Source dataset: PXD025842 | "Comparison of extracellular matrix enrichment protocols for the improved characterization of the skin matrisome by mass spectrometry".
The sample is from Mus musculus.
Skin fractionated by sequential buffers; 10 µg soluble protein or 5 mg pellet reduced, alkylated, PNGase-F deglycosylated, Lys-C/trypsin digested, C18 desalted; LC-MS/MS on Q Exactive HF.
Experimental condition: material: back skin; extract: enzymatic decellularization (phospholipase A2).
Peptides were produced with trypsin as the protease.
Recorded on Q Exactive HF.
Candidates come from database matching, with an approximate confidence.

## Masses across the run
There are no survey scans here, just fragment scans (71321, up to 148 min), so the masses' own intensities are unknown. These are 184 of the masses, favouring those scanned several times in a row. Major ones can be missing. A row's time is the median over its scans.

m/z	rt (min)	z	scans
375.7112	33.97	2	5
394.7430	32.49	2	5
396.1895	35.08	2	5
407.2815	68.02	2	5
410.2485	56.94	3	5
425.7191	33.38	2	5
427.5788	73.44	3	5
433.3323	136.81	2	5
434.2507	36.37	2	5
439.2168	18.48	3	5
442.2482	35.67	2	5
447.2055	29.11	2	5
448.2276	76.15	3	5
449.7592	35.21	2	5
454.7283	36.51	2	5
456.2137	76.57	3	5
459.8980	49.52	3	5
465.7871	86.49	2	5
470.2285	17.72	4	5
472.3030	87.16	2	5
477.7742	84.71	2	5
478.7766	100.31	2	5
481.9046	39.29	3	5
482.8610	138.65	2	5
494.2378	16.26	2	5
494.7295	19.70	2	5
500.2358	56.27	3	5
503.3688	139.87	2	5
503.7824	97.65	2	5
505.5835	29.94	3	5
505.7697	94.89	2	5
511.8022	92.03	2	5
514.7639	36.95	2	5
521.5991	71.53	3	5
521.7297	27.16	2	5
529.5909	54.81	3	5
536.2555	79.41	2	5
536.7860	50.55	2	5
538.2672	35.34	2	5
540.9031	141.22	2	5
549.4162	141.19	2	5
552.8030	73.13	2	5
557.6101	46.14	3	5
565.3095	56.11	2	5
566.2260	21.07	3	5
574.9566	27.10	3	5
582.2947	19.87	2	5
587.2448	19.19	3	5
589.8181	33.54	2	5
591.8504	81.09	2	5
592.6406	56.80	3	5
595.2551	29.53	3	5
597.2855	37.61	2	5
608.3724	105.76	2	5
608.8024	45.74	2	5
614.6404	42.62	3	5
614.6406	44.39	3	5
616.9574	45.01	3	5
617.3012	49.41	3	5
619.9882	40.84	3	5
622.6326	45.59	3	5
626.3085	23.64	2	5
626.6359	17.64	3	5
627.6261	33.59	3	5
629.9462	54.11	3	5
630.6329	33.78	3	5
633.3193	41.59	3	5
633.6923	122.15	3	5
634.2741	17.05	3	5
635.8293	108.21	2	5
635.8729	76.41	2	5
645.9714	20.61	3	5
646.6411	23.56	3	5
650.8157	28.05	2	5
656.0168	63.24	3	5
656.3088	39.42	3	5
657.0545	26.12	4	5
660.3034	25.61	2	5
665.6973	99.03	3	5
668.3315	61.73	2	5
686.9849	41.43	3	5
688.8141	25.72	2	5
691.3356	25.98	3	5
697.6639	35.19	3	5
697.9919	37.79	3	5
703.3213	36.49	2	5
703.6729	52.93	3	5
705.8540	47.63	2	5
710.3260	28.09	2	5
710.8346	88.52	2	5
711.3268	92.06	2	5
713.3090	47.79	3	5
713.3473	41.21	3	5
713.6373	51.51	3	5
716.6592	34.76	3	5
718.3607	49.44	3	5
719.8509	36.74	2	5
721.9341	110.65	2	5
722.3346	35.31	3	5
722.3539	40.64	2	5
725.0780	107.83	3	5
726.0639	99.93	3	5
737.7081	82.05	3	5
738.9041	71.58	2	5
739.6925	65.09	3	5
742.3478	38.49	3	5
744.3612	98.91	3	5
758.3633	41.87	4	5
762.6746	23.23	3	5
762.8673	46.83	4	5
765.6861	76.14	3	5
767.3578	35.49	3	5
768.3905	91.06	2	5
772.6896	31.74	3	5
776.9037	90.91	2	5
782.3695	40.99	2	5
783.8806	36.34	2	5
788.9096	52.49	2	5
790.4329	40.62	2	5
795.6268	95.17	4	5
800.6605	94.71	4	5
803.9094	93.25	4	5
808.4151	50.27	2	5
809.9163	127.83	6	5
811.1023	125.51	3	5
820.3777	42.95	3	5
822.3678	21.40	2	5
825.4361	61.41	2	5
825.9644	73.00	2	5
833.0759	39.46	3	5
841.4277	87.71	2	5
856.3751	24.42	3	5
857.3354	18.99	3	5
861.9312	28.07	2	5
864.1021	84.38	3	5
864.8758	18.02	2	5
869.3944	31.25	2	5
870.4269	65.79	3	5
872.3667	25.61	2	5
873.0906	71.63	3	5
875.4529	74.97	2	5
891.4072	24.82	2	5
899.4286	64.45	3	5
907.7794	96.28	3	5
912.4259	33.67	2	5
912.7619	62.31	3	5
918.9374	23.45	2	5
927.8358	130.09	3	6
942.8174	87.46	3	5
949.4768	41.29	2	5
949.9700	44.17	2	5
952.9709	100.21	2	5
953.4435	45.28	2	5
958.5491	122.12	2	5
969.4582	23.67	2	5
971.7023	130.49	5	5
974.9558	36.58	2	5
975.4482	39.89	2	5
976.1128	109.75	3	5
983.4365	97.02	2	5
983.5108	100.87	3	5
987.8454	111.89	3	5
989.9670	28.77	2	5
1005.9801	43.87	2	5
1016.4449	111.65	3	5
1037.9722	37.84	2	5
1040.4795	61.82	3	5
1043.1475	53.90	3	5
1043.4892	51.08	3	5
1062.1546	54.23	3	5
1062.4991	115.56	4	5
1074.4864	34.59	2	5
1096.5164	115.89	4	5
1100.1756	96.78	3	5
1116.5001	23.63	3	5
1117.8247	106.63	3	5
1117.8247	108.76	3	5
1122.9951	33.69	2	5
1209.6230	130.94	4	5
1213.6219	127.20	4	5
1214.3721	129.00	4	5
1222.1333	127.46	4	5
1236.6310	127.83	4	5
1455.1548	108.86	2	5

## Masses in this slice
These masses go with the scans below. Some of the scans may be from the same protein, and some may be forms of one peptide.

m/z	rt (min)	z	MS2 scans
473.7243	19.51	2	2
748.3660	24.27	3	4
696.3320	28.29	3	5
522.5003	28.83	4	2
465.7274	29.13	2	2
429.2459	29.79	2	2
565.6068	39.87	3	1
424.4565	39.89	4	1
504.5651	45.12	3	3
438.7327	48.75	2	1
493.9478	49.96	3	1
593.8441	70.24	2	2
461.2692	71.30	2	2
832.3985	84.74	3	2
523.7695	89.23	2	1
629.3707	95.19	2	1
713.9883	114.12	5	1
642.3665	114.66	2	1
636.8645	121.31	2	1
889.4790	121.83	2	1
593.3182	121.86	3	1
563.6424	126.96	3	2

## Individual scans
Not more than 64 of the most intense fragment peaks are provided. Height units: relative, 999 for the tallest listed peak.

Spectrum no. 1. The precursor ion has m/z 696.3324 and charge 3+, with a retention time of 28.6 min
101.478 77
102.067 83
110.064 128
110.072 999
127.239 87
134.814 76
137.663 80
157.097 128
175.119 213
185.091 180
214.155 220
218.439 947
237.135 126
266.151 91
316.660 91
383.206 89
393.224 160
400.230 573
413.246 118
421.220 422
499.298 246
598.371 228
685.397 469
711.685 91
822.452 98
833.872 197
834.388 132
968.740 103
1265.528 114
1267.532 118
Interpretation: SPVHPESSEGEEHSVVPQR
Estimated probability: 90%
Fragment matches: Imm-H at 110.072 | a2 at 157.097 | y1 at 175.119 | b2 at 185.091 | int(VH) at 237.135 | b3-H2O at 266.151 | y3-NH3 at 383.206 | a4 at 393.224 | y3 at 400.230 | b4 at 421.220 | y4 at 499.298 | y5 at 598.371 | y6 at 685.397 | y7 at 822.452 | b12 at 1265.528

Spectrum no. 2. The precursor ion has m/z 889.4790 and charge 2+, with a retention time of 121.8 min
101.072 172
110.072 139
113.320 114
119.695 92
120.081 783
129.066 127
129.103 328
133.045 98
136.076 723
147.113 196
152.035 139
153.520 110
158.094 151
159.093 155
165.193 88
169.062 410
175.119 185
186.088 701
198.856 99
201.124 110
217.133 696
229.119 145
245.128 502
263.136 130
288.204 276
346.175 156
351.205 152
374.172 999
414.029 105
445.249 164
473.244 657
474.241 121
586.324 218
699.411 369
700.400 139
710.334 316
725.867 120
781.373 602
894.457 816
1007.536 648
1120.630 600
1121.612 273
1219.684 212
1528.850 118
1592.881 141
Interpretation: GQPFEVLLIATEEGFK
Estimated probability: 90%
Fragment matches: Imm-Q at 101.072 | Imm-F at 120.081 | y1-H2O at 129.103 | y1 at 147.113 | a2 at 158.094 | b2-NH3 at 169.062 | b2 at 186.088 | int(EV-CO) at 201.124 | int(PF-CO) at 217.133 | int(EV) at 229.119 | int(PF) at 245.128 | y3 at 351.205 | int(PFE) at 374.172 | int(PFEVL) at 586.324 | int(PFEVLL) at 699.411 | y6 at 710.334 | y7 at 781.373 | y8 at 894.457 | y9 at 1007.536 | y10 at 1120.630 | y11 at 1219.684 | y14 at 1592.881

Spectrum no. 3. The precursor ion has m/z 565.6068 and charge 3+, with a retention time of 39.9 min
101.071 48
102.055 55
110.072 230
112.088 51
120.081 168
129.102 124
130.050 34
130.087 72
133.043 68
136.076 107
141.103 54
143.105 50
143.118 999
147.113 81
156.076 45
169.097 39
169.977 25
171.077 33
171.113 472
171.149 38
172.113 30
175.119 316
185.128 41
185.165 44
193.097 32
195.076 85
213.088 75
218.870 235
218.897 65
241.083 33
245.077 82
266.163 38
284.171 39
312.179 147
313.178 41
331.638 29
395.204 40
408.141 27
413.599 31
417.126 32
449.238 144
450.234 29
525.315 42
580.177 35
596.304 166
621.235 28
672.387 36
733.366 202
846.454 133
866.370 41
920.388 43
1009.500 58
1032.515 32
Interpretation: AVVGDDEYLHFHHR
Estimated probability: 99%
Fragment matches: Imm-E at 102.055 | Imm-H at 110.072 | Imm-R-NH3 at 112.088 | Imm-F at 120.081 | Imm-Y at 136.076 | a2 at 143.118 | b2 at 171.113 | y1 at 175.119 | int(DE) at 245.077 | y2 at 312.179 | int(DEY) at 408.141 | int(GDDE) at 417.126 | y3 at 449.238 | y4 at 596.304 | y5 at 733.366 | y6 at 846.454

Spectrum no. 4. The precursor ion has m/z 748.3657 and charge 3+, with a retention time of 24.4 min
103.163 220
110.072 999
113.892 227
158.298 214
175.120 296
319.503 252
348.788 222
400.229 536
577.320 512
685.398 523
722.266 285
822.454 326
Relative to scan 1, this peptide measures about 156.10 Da heavier. Shared peaks include scan 1's y1, y3, y6 and y7. Moved by the same mass: that scan's b4 to 577.320 (b5 here).
Interpretation: RSPVHPESSEGEEHSVVPQR
Estimated probability: 90%
Fragment matches: Imm-H at 110.072 | y1 at 175.120 | y3 at 400.229 | b5 at 577.320 | y6 at 685.398 | y7 at 822.454

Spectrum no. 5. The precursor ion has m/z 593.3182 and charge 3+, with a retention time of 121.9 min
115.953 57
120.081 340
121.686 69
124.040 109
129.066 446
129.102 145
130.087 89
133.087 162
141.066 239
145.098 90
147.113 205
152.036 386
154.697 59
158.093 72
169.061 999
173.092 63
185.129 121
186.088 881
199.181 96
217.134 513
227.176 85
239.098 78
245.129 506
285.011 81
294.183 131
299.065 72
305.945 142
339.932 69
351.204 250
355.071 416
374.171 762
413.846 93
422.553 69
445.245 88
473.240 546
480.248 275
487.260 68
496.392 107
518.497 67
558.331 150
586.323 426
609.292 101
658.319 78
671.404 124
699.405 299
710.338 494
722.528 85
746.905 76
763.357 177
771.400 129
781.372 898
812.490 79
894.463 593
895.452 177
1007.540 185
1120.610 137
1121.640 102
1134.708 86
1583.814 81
The same neutral mass as scan 2, at another charge and at about the same time. The peaks in common include that scan's b2, y1, y3, y6, y7, y8, y9 and y10.
Interpretation: GQPFEVLLIATEEGFK
Estimated probability: 99%
Fragment matches: Imm-F at 120.081 | y1-H2O at 129.102 | y1-NH3 at 130.087 | int(AT-CO) at 145.098 | y1 at 147.113 | a2 at 158.093 | b2-NH3 at 169.061 | int(AT) at 173.092 | int(IA) at 185.129 | b2 at 186.088 | int(LL-CO) at 199.181 | int(PF-CO) at 217.134 | int(LL) at 227.176 | int(PF) at 245.129 | y2 at 294.183 | y3 at 351.204 | int(PFE) at 374.171 | int(PFEV) at 473.240 | y4 at 480.248 | int(PFEVL) at 586.323 | y5 at 609.292 | b6 at 658.319 | int(PFEVLL) at 699.405 | y6 at 710.338 | y7-H2O at 763.357 | b7 at 771.400 | y7 at 781.372 | y8 at 894.463 | y9 at 1007.540 | y10 at 1120.610

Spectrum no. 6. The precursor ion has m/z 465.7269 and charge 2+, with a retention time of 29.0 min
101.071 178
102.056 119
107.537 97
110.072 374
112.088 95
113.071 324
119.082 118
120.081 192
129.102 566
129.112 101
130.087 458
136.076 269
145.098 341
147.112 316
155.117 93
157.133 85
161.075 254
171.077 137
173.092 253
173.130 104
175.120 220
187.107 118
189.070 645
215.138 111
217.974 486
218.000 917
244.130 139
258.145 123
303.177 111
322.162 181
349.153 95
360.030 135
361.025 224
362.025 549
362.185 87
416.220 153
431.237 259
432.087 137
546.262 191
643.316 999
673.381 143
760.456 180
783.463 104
Interpretation: GMVPDQAGR
Estimated probability: 99%
Fragment matches: Imm-Q at 101.071 | Imm-R-NH3 at 112.088 | a2 at 161.075 | y1 at 175.120 | b2 at 189.070 | y3 at 303.177 | y6 2+ at 322.162 | y4 at 431.237 | y5 at 546.262 | y6 at 643.316

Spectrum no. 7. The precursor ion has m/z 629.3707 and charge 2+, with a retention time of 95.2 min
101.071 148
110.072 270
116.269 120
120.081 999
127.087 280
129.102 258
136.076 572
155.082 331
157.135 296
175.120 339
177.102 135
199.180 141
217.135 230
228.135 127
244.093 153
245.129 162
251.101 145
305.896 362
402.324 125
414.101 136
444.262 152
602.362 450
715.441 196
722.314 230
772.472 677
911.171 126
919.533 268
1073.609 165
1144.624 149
Interpretation: IAGPFGLSLVQR
Estimated probability: 99%
Fragment matches: Imm-Q at 101.071 | Imm-F at 120.081 | int(GP-CO) at 127.087 | int(GP) at 155.082 | a2 at 157.135 | y1 at 175.120 | int(PF-CO) at 217.135 | int(VQ) at 228.135 | int(PF) at 245.129 | y5 at 602.362 | y6 at 715.441 | y7 at 772.472 | y8 at 919.533 | y10 at 1073.609

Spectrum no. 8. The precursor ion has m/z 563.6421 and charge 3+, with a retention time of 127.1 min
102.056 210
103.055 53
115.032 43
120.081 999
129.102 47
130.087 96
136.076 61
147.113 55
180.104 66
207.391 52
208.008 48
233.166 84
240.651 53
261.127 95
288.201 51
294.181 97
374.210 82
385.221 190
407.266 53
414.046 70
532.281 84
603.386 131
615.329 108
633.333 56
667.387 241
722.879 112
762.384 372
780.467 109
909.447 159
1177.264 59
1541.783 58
Interpretation: RLDFTEFILM[Oxidation]IFK
Estimated probability: 98%
Fragment matches: Imm-E at 102.056 | Imm-F at 120.081 | y1-H2O at 129.102 | y1-NH3 at 130.087 | y1 at 147.113 | int(LM[Oxidation]) at 261.127 | y2 at 294.181 | int(ILM[Oxidation]) at 374.210 | b3 at 385.221 | y3 at 407.266 | b4 at 532.281 | y5-CH4SO at 603.386 | b5-H2O at 615.329 | b5 at 633.333 | y5 at 667.387 | b6 at 762.384 | y6 at 780.467 | b7 at 909.447

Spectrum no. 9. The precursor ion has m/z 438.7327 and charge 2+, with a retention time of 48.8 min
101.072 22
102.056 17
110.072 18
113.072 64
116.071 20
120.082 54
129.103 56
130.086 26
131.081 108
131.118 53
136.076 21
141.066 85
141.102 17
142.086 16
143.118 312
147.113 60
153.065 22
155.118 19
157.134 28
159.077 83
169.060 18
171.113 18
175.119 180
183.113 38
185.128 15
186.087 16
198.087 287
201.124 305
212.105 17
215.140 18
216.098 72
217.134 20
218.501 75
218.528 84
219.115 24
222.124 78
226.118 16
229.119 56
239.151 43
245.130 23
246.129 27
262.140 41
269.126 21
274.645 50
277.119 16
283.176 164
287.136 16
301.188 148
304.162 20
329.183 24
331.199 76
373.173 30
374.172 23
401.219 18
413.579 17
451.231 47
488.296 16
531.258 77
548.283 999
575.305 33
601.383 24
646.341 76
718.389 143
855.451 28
Interpretation: GTGIPFER
Estimated probability: 99%
Fragment matches: Imm-E at 102.056 | Imm-F at 120.082 | a2 at 131.081 | b2-H2O at 141.066 | int(GI-CO) at 143.118 | b2 at 159.077 | int(GI) at 171.113 | y1 at 175.119 | b3-H2O at 198.087 | b3 at 216.098 | int(PF-CO) at 217.134 | int(PF) at 245.130 | y4 2+ at 274.645 | int(FE) at 277.119 | y2-NH3 at 287.136 | a4 at 301.188 | y2 at 304.162 | b4 at 329.183 | int(PFE) at 374.172 | y7-H2O 2+ at 401.219 | y3 at 451.231 | y4-NH3 at 531.258 | y4 at 548.283 | y6 at 718.389

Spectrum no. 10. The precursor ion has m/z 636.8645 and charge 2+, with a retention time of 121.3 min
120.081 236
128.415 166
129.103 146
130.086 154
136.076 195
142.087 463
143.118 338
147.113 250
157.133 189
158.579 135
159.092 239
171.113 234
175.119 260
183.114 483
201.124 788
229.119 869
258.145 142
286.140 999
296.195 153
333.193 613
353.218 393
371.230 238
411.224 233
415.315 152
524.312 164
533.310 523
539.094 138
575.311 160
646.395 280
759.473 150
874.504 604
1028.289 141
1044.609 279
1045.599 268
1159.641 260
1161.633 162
Interpretation: LDGLDLISIWK
Estimated probability: 99%
Fragment matches: y1-H2O at 129.103 | y1-NH3 at 130.086 | int(GL-CO) at 143.118 | y1 at 147.113 | Imm-W at 159.092 | int(GL) at 171.113 | a2 at 201.124 | b2 at 229.119 | a3 at 258.145 | b3 at 286.140 | y2 at 333.193 | y4 at 533.310 | y5 at 646.395 | y6 at 759.473 | y7 at 874.504 | y9 at 1044.609 | y10 at 1159.641

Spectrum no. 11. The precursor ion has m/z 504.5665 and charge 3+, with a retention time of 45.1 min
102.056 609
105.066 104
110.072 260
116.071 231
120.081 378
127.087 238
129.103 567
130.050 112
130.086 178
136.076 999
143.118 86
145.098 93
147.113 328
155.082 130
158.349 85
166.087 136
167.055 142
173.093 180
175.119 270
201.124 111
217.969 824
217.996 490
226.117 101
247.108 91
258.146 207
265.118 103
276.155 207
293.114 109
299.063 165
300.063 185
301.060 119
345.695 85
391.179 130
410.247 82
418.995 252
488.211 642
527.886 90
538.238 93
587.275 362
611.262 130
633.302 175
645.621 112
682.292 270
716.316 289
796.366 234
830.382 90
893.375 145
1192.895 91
Interpretation: N[Deamidated]RTDVEYELDEK
Estimated probability: 95%
Fragment matches: Imm-E at 102.056 | y1-H2O at 129.103 | y1-NH3 at 130.086 | Imm-Y at 136.076 | y1 at 147.113 | y2-H2O at 258.146 | y2 at 276.155 | y3 at 391.179 | b4 at 488.211 | b5 at 587.275 | y5 at 633.302 | b6 at 716.316 | y6 at 796.366

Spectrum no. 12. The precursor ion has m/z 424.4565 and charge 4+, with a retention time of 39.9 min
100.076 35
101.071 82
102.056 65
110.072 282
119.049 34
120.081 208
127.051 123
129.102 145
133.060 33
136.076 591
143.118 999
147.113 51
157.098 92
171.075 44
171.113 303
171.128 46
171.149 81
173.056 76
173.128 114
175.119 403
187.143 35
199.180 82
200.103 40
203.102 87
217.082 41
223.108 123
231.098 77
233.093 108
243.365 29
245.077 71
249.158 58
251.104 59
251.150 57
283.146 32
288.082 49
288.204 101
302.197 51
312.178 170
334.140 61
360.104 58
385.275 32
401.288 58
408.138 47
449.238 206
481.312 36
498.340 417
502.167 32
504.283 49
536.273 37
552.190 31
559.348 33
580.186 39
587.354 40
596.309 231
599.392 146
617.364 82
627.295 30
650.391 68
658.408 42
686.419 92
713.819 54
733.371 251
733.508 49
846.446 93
Same neutral mass as scan 3, in a different charge state and at about the same time. Recurring here: that scan's b2, y1, y2, y3, y4, y5 and y6.
Interpretation: AVVGDDEYLHFHHR
Estimated probability: 99%
Fragment matches: Imm-E at 102.056 | Imm-H at 110.072 | Imm-F at 120.081 | int(VG-CO) at 129.102 | Imm-Y at 136.076 | a2 at 143.118 | int(VG) at 157.098 | b2 at 171.113 | int(GD) at 173.056 | y1 at 175.119 | int(DE-CO) at 217.082 | int(DE) at 245.077 | int(LH) at 251.150 | int(GDD) at 288.082 | y2 at 312.178 | int(DDE) at 360.104 | int(DEY) at 408.138 | y3 at 449.238 | y4 at 596.309 | y9 2+ at 627.295 | y5 at 733.371 | y6 at 846.446
Probably co-isolated: YSTPLIR/2 at m/z 425.25, with b2 at 251.104 | y2 at 288.204 | y3 at 401.288 | y4 at 498.340 | y5 at 599.392 | y6 at 686.419

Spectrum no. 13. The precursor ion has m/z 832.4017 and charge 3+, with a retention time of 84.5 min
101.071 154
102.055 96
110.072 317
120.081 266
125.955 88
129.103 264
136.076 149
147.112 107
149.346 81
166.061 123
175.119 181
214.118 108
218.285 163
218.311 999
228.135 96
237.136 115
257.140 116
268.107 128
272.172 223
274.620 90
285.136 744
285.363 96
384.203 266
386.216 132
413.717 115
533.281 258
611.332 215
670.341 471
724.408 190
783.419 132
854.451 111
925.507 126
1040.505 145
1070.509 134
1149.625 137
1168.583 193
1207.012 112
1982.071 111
Interpretation: FHVNLLC[Carbamidomethyl]GEEQGADAALHFNPR
Estimated probability: 99%
Fragment matches: Imm-Q at 101.071 | Imm-E at 102.055 | Imm-H at 110.072 | Imm-F at 120.081 | y1 at 175.119 | int(VN) at 214.118 | int(NL) at 228.135 | int(HV) at 237.136 | a2 at 257.140 | y2 at 272.172 | b2 at 285.136 | b3 at 384.203 | y3 at 386.216 | y4 at 533.281 | b5 at 611.332 | y5 at 670.341 | b6 at 724.408 | y6 at 783.419 | y7 at 854.451 | y8 at 925.507 | b9 at 1070.509 | y11 at 1168.583

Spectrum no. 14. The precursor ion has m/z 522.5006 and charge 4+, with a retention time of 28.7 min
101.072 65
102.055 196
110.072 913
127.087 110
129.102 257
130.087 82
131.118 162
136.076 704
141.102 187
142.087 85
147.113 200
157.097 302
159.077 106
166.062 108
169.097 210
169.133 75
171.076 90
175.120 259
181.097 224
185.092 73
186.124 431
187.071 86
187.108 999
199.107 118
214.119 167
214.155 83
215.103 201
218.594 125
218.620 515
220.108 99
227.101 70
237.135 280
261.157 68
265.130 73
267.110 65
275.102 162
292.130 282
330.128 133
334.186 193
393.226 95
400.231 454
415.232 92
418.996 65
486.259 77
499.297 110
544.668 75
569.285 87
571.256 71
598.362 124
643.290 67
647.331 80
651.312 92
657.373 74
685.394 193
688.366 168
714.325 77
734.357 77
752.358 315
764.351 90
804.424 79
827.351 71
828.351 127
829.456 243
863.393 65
The same neutral mass as scan 1, in a different charge state and at about the same time. Recurring here: scan 1's b2, y1, y3, y4, y5 and y6.
Interpretation: SPVHPESSEGEEHSVVPQR
Estimated probability: 90%
Fragment matches: Imm-Q at 101.072 | Imm-E at 102.055 | Imm-H at 110.072 | a2 at 157.097 | y1 at 175.120 | b2 at 185.092 | int(PVH) at 334.186 | y3 at 400.231 | y4 at 499.297 | y10 2+ at 569.285 | y5 at 598.362 | y6 at 685.394 | b7 at 734.357

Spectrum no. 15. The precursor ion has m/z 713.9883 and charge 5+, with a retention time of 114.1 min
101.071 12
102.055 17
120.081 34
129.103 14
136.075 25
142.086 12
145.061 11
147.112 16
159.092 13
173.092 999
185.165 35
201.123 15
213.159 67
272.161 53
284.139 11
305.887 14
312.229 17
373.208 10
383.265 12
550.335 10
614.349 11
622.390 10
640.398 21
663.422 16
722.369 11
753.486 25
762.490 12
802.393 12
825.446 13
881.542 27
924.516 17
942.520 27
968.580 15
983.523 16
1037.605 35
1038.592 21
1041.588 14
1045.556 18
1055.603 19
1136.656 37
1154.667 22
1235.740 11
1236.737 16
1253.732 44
Interpretation: VSHLILVEPWGFPERPDLADQERPIPVWIR via the M+1 peak
Estimated probability: 60%
Other contenders: another sequence or form, 40%
Fragment matches: Imm-Q at 101.071 | Imm-E at 102.055 | Imm-F at 120.081 | Imm-W at 159.092 | b5 at 550.335 | b6 at 663.422 | b7 at 762.490 | y17 2+ at 1045.556

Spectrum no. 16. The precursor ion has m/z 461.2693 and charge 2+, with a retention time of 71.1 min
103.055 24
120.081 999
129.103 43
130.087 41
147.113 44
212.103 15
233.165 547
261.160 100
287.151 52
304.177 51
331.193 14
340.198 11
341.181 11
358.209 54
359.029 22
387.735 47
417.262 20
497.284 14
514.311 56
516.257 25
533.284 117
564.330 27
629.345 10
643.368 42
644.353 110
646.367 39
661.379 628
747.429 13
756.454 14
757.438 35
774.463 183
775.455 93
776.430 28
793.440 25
Interpretation: FLKN[Deamidated]RSR
Estimated probability: 85%
Other contenders: another sequence or form, 15%
Fragment matches: Imm-F at 120.081 | a2 at 233.165 | b2 at 261.160 | y5 2+ at 331.193 | y6 2+ at 387.735 | y4-NH3 at 516.257 | y4 at 533.284 | y5-NH3 at 644.353 | y5 at 661.379 | y6-H2O at 756.454 | y6-NH3 at 757.438 | y6 at 774.463

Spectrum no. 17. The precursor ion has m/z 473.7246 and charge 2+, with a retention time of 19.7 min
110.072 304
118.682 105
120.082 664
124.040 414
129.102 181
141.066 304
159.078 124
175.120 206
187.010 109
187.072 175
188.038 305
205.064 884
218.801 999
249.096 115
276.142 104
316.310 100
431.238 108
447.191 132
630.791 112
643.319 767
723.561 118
Compared with scan 6, the neutral mass is about 16.00 Da heavier. Recurring here: scan 6's y1, y4 and y6. Moved by the same mass: scan 6's b2 to 205.064.
Interpretation: GM[Oxidation]VPDQAGR
Estimated probability: 99%
Fragment matches: b2-CH4SO at 141.066 | y1 at 175.120 | b2 at 205.064 | a3 at 276.142 | y4 at 431.238 | y6 at 643.319

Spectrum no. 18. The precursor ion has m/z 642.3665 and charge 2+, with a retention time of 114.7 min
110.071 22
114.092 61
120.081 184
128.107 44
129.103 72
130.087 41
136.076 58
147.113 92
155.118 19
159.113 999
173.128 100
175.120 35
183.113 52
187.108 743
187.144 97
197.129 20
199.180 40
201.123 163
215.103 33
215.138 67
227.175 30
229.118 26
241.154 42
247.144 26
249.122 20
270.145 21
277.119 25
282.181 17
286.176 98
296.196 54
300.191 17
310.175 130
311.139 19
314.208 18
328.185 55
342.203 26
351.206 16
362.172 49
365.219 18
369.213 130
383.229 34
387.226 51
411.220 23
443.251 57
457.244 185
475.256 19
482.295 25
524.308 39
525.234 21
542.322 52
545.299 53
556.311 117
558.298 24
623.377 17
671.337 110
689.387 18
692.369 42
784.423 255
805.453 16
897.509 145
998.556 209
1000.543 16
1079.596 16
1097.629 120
Interpretation: SVVTIIDVFYK
Estimated probability: 99%
Fragment matches: Imm-F at 120.081 | y1-H2O at 129.103 | y1-NH3 at 130.087 | Imm-Y at 136.076 | y1 at 147.113 | a2 at 159.113 | int(VT-CO) at 173.128 | int(VT-H2O) at 183.113 | b2 at 187.108 | int(TI-CO) at 187.144 | int(TI-H2O) at 197.129 | int(II-CO) at 199.180 | int(VT) at 201.123 | int(DV) at 215.103 | int(TI) at 215.138 | int(II) at 227.175 | int(ID) at 229.118 | int(VF) at 247.144 | int(VVT-H2O) at 282.181 | b3 at 286.176 | int(VTI-H2O) at 296.196 | int(VVT) at 300.191 | y2 at 310.175 | int(FY) at 311.139 | int(VTI) at 314.208 | int(IDV) at 328.185 | int(IID) at 342.203 | int(DVF) at 362.172 | b4-H2O at 369.213 | b4 at 387.226 | int(TIID) at 443.251 | y3 at 457.244 | int(IDVF) at 475.256 | b5-H2O at 482.295 | int(DVFY) at 525.234 | y4 at 556.311 | y5 at 671.337 | y6 at 784.423 | y7 at 897.509 | y8 at 998.556 | y9 at 1097.629

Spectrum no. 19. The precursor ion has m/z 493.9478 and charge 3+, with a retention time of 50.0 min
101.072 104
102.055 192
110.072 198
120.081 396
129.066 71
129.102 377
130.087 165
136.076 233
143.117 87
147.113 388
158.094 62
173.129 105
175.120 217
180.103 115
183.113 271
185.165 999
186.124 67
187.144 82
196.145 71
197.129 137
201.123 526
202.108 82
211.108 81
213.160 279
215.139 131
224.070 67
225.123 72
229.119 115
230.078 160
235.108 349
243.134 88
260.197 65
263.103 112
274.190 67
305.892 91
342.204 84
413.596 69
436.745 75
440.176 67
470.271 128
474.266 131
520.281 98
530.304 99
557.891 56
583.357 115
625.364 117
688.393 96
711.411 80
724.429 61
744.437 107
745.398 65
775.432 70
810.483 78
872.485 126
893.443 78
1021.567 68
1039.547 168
Interpretation: LVEVGGDVQLHSVK
Estimated probability: 90%
Fragment matches: Imm-Q at 101.072 | Imm-E at 102.055 | Imm-H at 110.072 | y1-H2O at 129.102 | y1-NH3 at 130.087 | y1 at 147.113 | a2 at 185.165 | b2 at 213.160 | int(GGD) at 230.078 | b3 at 342.204 | y4 at 470.271 | y10 2+ at 520.281 | y5 at 583.357 | y6 at 711.411 | y7 at 810.483 | y10 at 1039.547

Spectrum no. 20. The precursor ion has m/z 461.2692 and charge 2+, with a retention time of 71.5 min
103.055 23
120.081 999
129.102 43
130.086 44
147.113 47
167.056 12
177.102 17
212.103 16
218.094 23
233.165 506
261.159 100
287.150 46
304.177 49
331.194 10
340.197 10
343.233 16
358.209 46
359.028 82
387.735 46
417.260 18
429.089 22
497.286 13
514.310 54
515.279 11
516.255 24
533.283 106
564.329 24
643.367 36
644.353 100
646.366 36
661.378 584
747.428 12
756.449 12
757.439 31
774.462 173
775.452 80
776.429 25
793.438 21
The same precursor as scan 16 and at about the same time. Recurring here: that scan's b2, y4, y5, y5 2+, y6 and y6 2+.
Interpretation: FLKN[Deamidated]RSR
Estimated probability: 80%
Other contenders: another sequence or form, 20%
Fragment matches: Imm-F at 120.081 | a2 at 233.165 | b2 at 261.159 | y5 2+ at 331.194 | y6 2+ at 387.735 | y4-H2O at 515.279 | y4-NH3 at 516.255 | y4 at 533.283 | b5-NH3 at 643.367 | y5-NH3 at 644.353 | y5 at 661.378 | b6 at 747.428 | y6-H2O at 756.449 | y6-NH3 at 757.439 | y6 at 774.462

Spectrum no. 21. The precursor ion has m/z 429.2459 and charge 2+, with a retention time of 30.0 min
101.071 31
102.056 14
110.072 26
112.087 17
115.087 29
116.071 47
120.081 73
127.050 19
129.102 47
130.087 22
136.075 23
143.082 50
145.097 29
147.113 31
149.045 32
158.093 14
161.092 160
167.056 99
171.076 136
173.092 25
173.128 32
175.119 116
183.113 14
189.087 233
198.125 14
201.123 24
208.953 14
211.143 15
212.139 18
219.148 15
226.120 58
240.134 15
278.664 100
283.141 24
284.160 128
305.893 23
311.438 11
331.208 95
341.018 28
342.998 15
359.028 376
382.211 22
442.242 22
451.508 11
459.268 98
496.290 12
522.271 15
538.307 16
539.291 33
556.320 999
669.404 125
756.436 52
Interpretation: TSLPQGVR
Estimated probability: 99%
Fragment matches: Imm-Q at 101.071 | Imm-R-NH3 at 112.087 | y1-NH3 at 158.093 | a2 at 161.092 | b2-H2O at 171.076 | int(SL-CO) at 173.128 | y1 at 175.119 | int(SL-H2O) at 183.113 | b2 at 189.087 | int(PQ-CO) at 198.125 | int(SL) at 201.123 | int(LP) at 211.143 | int(PQ) at 226.120 | y5 2+ at 278.664 | int(PQG) at 283.141 | b3-H2O at 284.160 | y3 at 331.208 | int(PQGV) at 382.211 | y4-NH3 at 442.242 | y4 at 459.268 | y5-NH3 at 539.291 | y5 at 556.320 | y6 at 669.404 | y7 at 756.436

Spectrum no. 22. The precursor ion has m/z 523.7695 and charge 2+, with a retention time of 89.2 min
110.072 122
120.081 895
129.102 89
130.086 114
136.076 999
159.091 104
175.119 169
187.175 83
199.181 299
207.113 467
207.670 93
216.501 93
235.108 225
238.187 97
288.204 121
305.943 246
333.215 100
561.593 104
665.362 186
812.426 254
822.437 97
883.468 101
Interpretation: YAFTFELR
Estimated probability: 99%
Fragment matches: Imm-F at 120.081 | Imm-Y at 136.076 | y1 at 175.119 | a2 at 207.113 | b2 at 235.108 | y2 at 288.204 | y5 at 665.362 | y6 at 812.426 | y7 at 883.468

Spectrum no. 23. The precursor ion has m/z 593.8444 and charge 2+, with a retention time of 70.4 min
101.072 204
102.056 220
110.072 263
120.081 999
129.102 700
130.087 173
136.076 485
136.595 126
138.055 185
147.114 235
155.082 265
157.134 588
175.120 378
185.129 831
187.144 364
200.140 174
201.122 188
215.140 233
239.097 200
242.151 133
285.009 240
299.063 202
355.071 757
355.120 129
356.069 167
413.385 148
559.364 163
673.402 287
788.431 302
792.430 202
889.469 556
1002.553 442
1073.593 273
Interpretation: IALTDNSLIAR
Estimated probability: 99%
Fragment matches: a2 at 157.134 | y1 at 175.120 | b2 at 185.129 | y5 at 559.364 | y6 at 673.402 | y7 at 788.431 | y8 at 889.469 | y9 at 1002.553 | y10 at 1073.593

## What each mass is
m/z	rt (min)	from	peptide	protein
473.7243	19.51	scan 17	GM[Oxidation]VPDQAGR	Lgals7
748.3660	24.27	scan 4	RSPVHPESSEGEEHSVVPQR	Flg2
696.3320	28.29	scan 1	SPVHPESSEGEEHSVVPQR	Flg2
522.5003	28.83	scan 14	SPVHPESSEGEEHSVVPQR	Flg2
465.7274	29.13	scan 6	GMVPDQAGR	Lgals7
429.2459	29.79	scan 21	TSLPQGVR	Lgals7
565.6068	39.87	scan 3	AVVGDDEYLHFHHR	Lgals7
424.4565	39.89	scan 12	AVVGDDEYLHFHHR	Lgals7
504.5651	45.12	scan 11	N[Deamidated]RTDVEYELDEK	Alpl
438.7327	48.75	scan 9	GTGIPFER	Lgals7
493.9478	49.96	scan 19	LVEVGGDVQLHSVK	Lgals7
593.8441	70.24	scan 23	IALTDNSLIAR	Rpl7
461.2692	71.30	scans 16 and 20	FLKN[Deamidated]RSR	Tgm2
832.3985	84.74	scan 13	FHVNLLC[Carbamidomethyl]GEEQGADAALHFNPR	Lgals7
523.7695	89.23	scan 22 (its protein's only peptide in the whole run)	YAFTFELR	Cpa4 (rests on one peptide)
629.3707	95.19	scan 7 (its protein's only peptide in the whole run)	IAGPFGLSLVQR	Abhd5 (rests on one peptide)
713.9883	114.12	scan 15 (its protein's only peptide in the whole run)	VSHLILVEPWGFPERPDLADQERPIPVWIR via the M+1 peak (uncertain)	Abhd5, if the peptide is right (rests on one peptide)
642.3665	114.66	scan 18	SVVTIIDVFYK	Flg2
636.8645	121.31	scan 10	LDGLDLISIWK	Alpl
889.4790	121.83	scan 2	GQPFEVLLIATEEGFK	Lgals7
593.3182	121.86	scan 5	GQPFEVLLIATEEGFK	Lgals7
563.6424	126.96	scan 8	RLDFTEFILM[Oxidation]IFK	Flg2

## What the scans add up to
- Scans 1, 4, 8, 14 and 18: 4 peptides of Filaggrin-2 (Flg2, Q2VIS4). These scans cover residues 7-17, 68-80 and 1197-1216 of its 2362 residues.
- Scans 2, 3, 5, 6, 9, 12, 13, 17, 19 and 21: 7 peptides of Galectin (Lgals7, Q9CRB1). These scans cover residues 8-15, 24-54, 76-113 and 121-134 of its 136 residues.
- Scans 10 and 11: 2 peptides of Alkaline phosphatase, tissue-nonspecific isozyme (Alpl, P09242). These scans cover residues 230-241 and 247-257 of its 524 residues.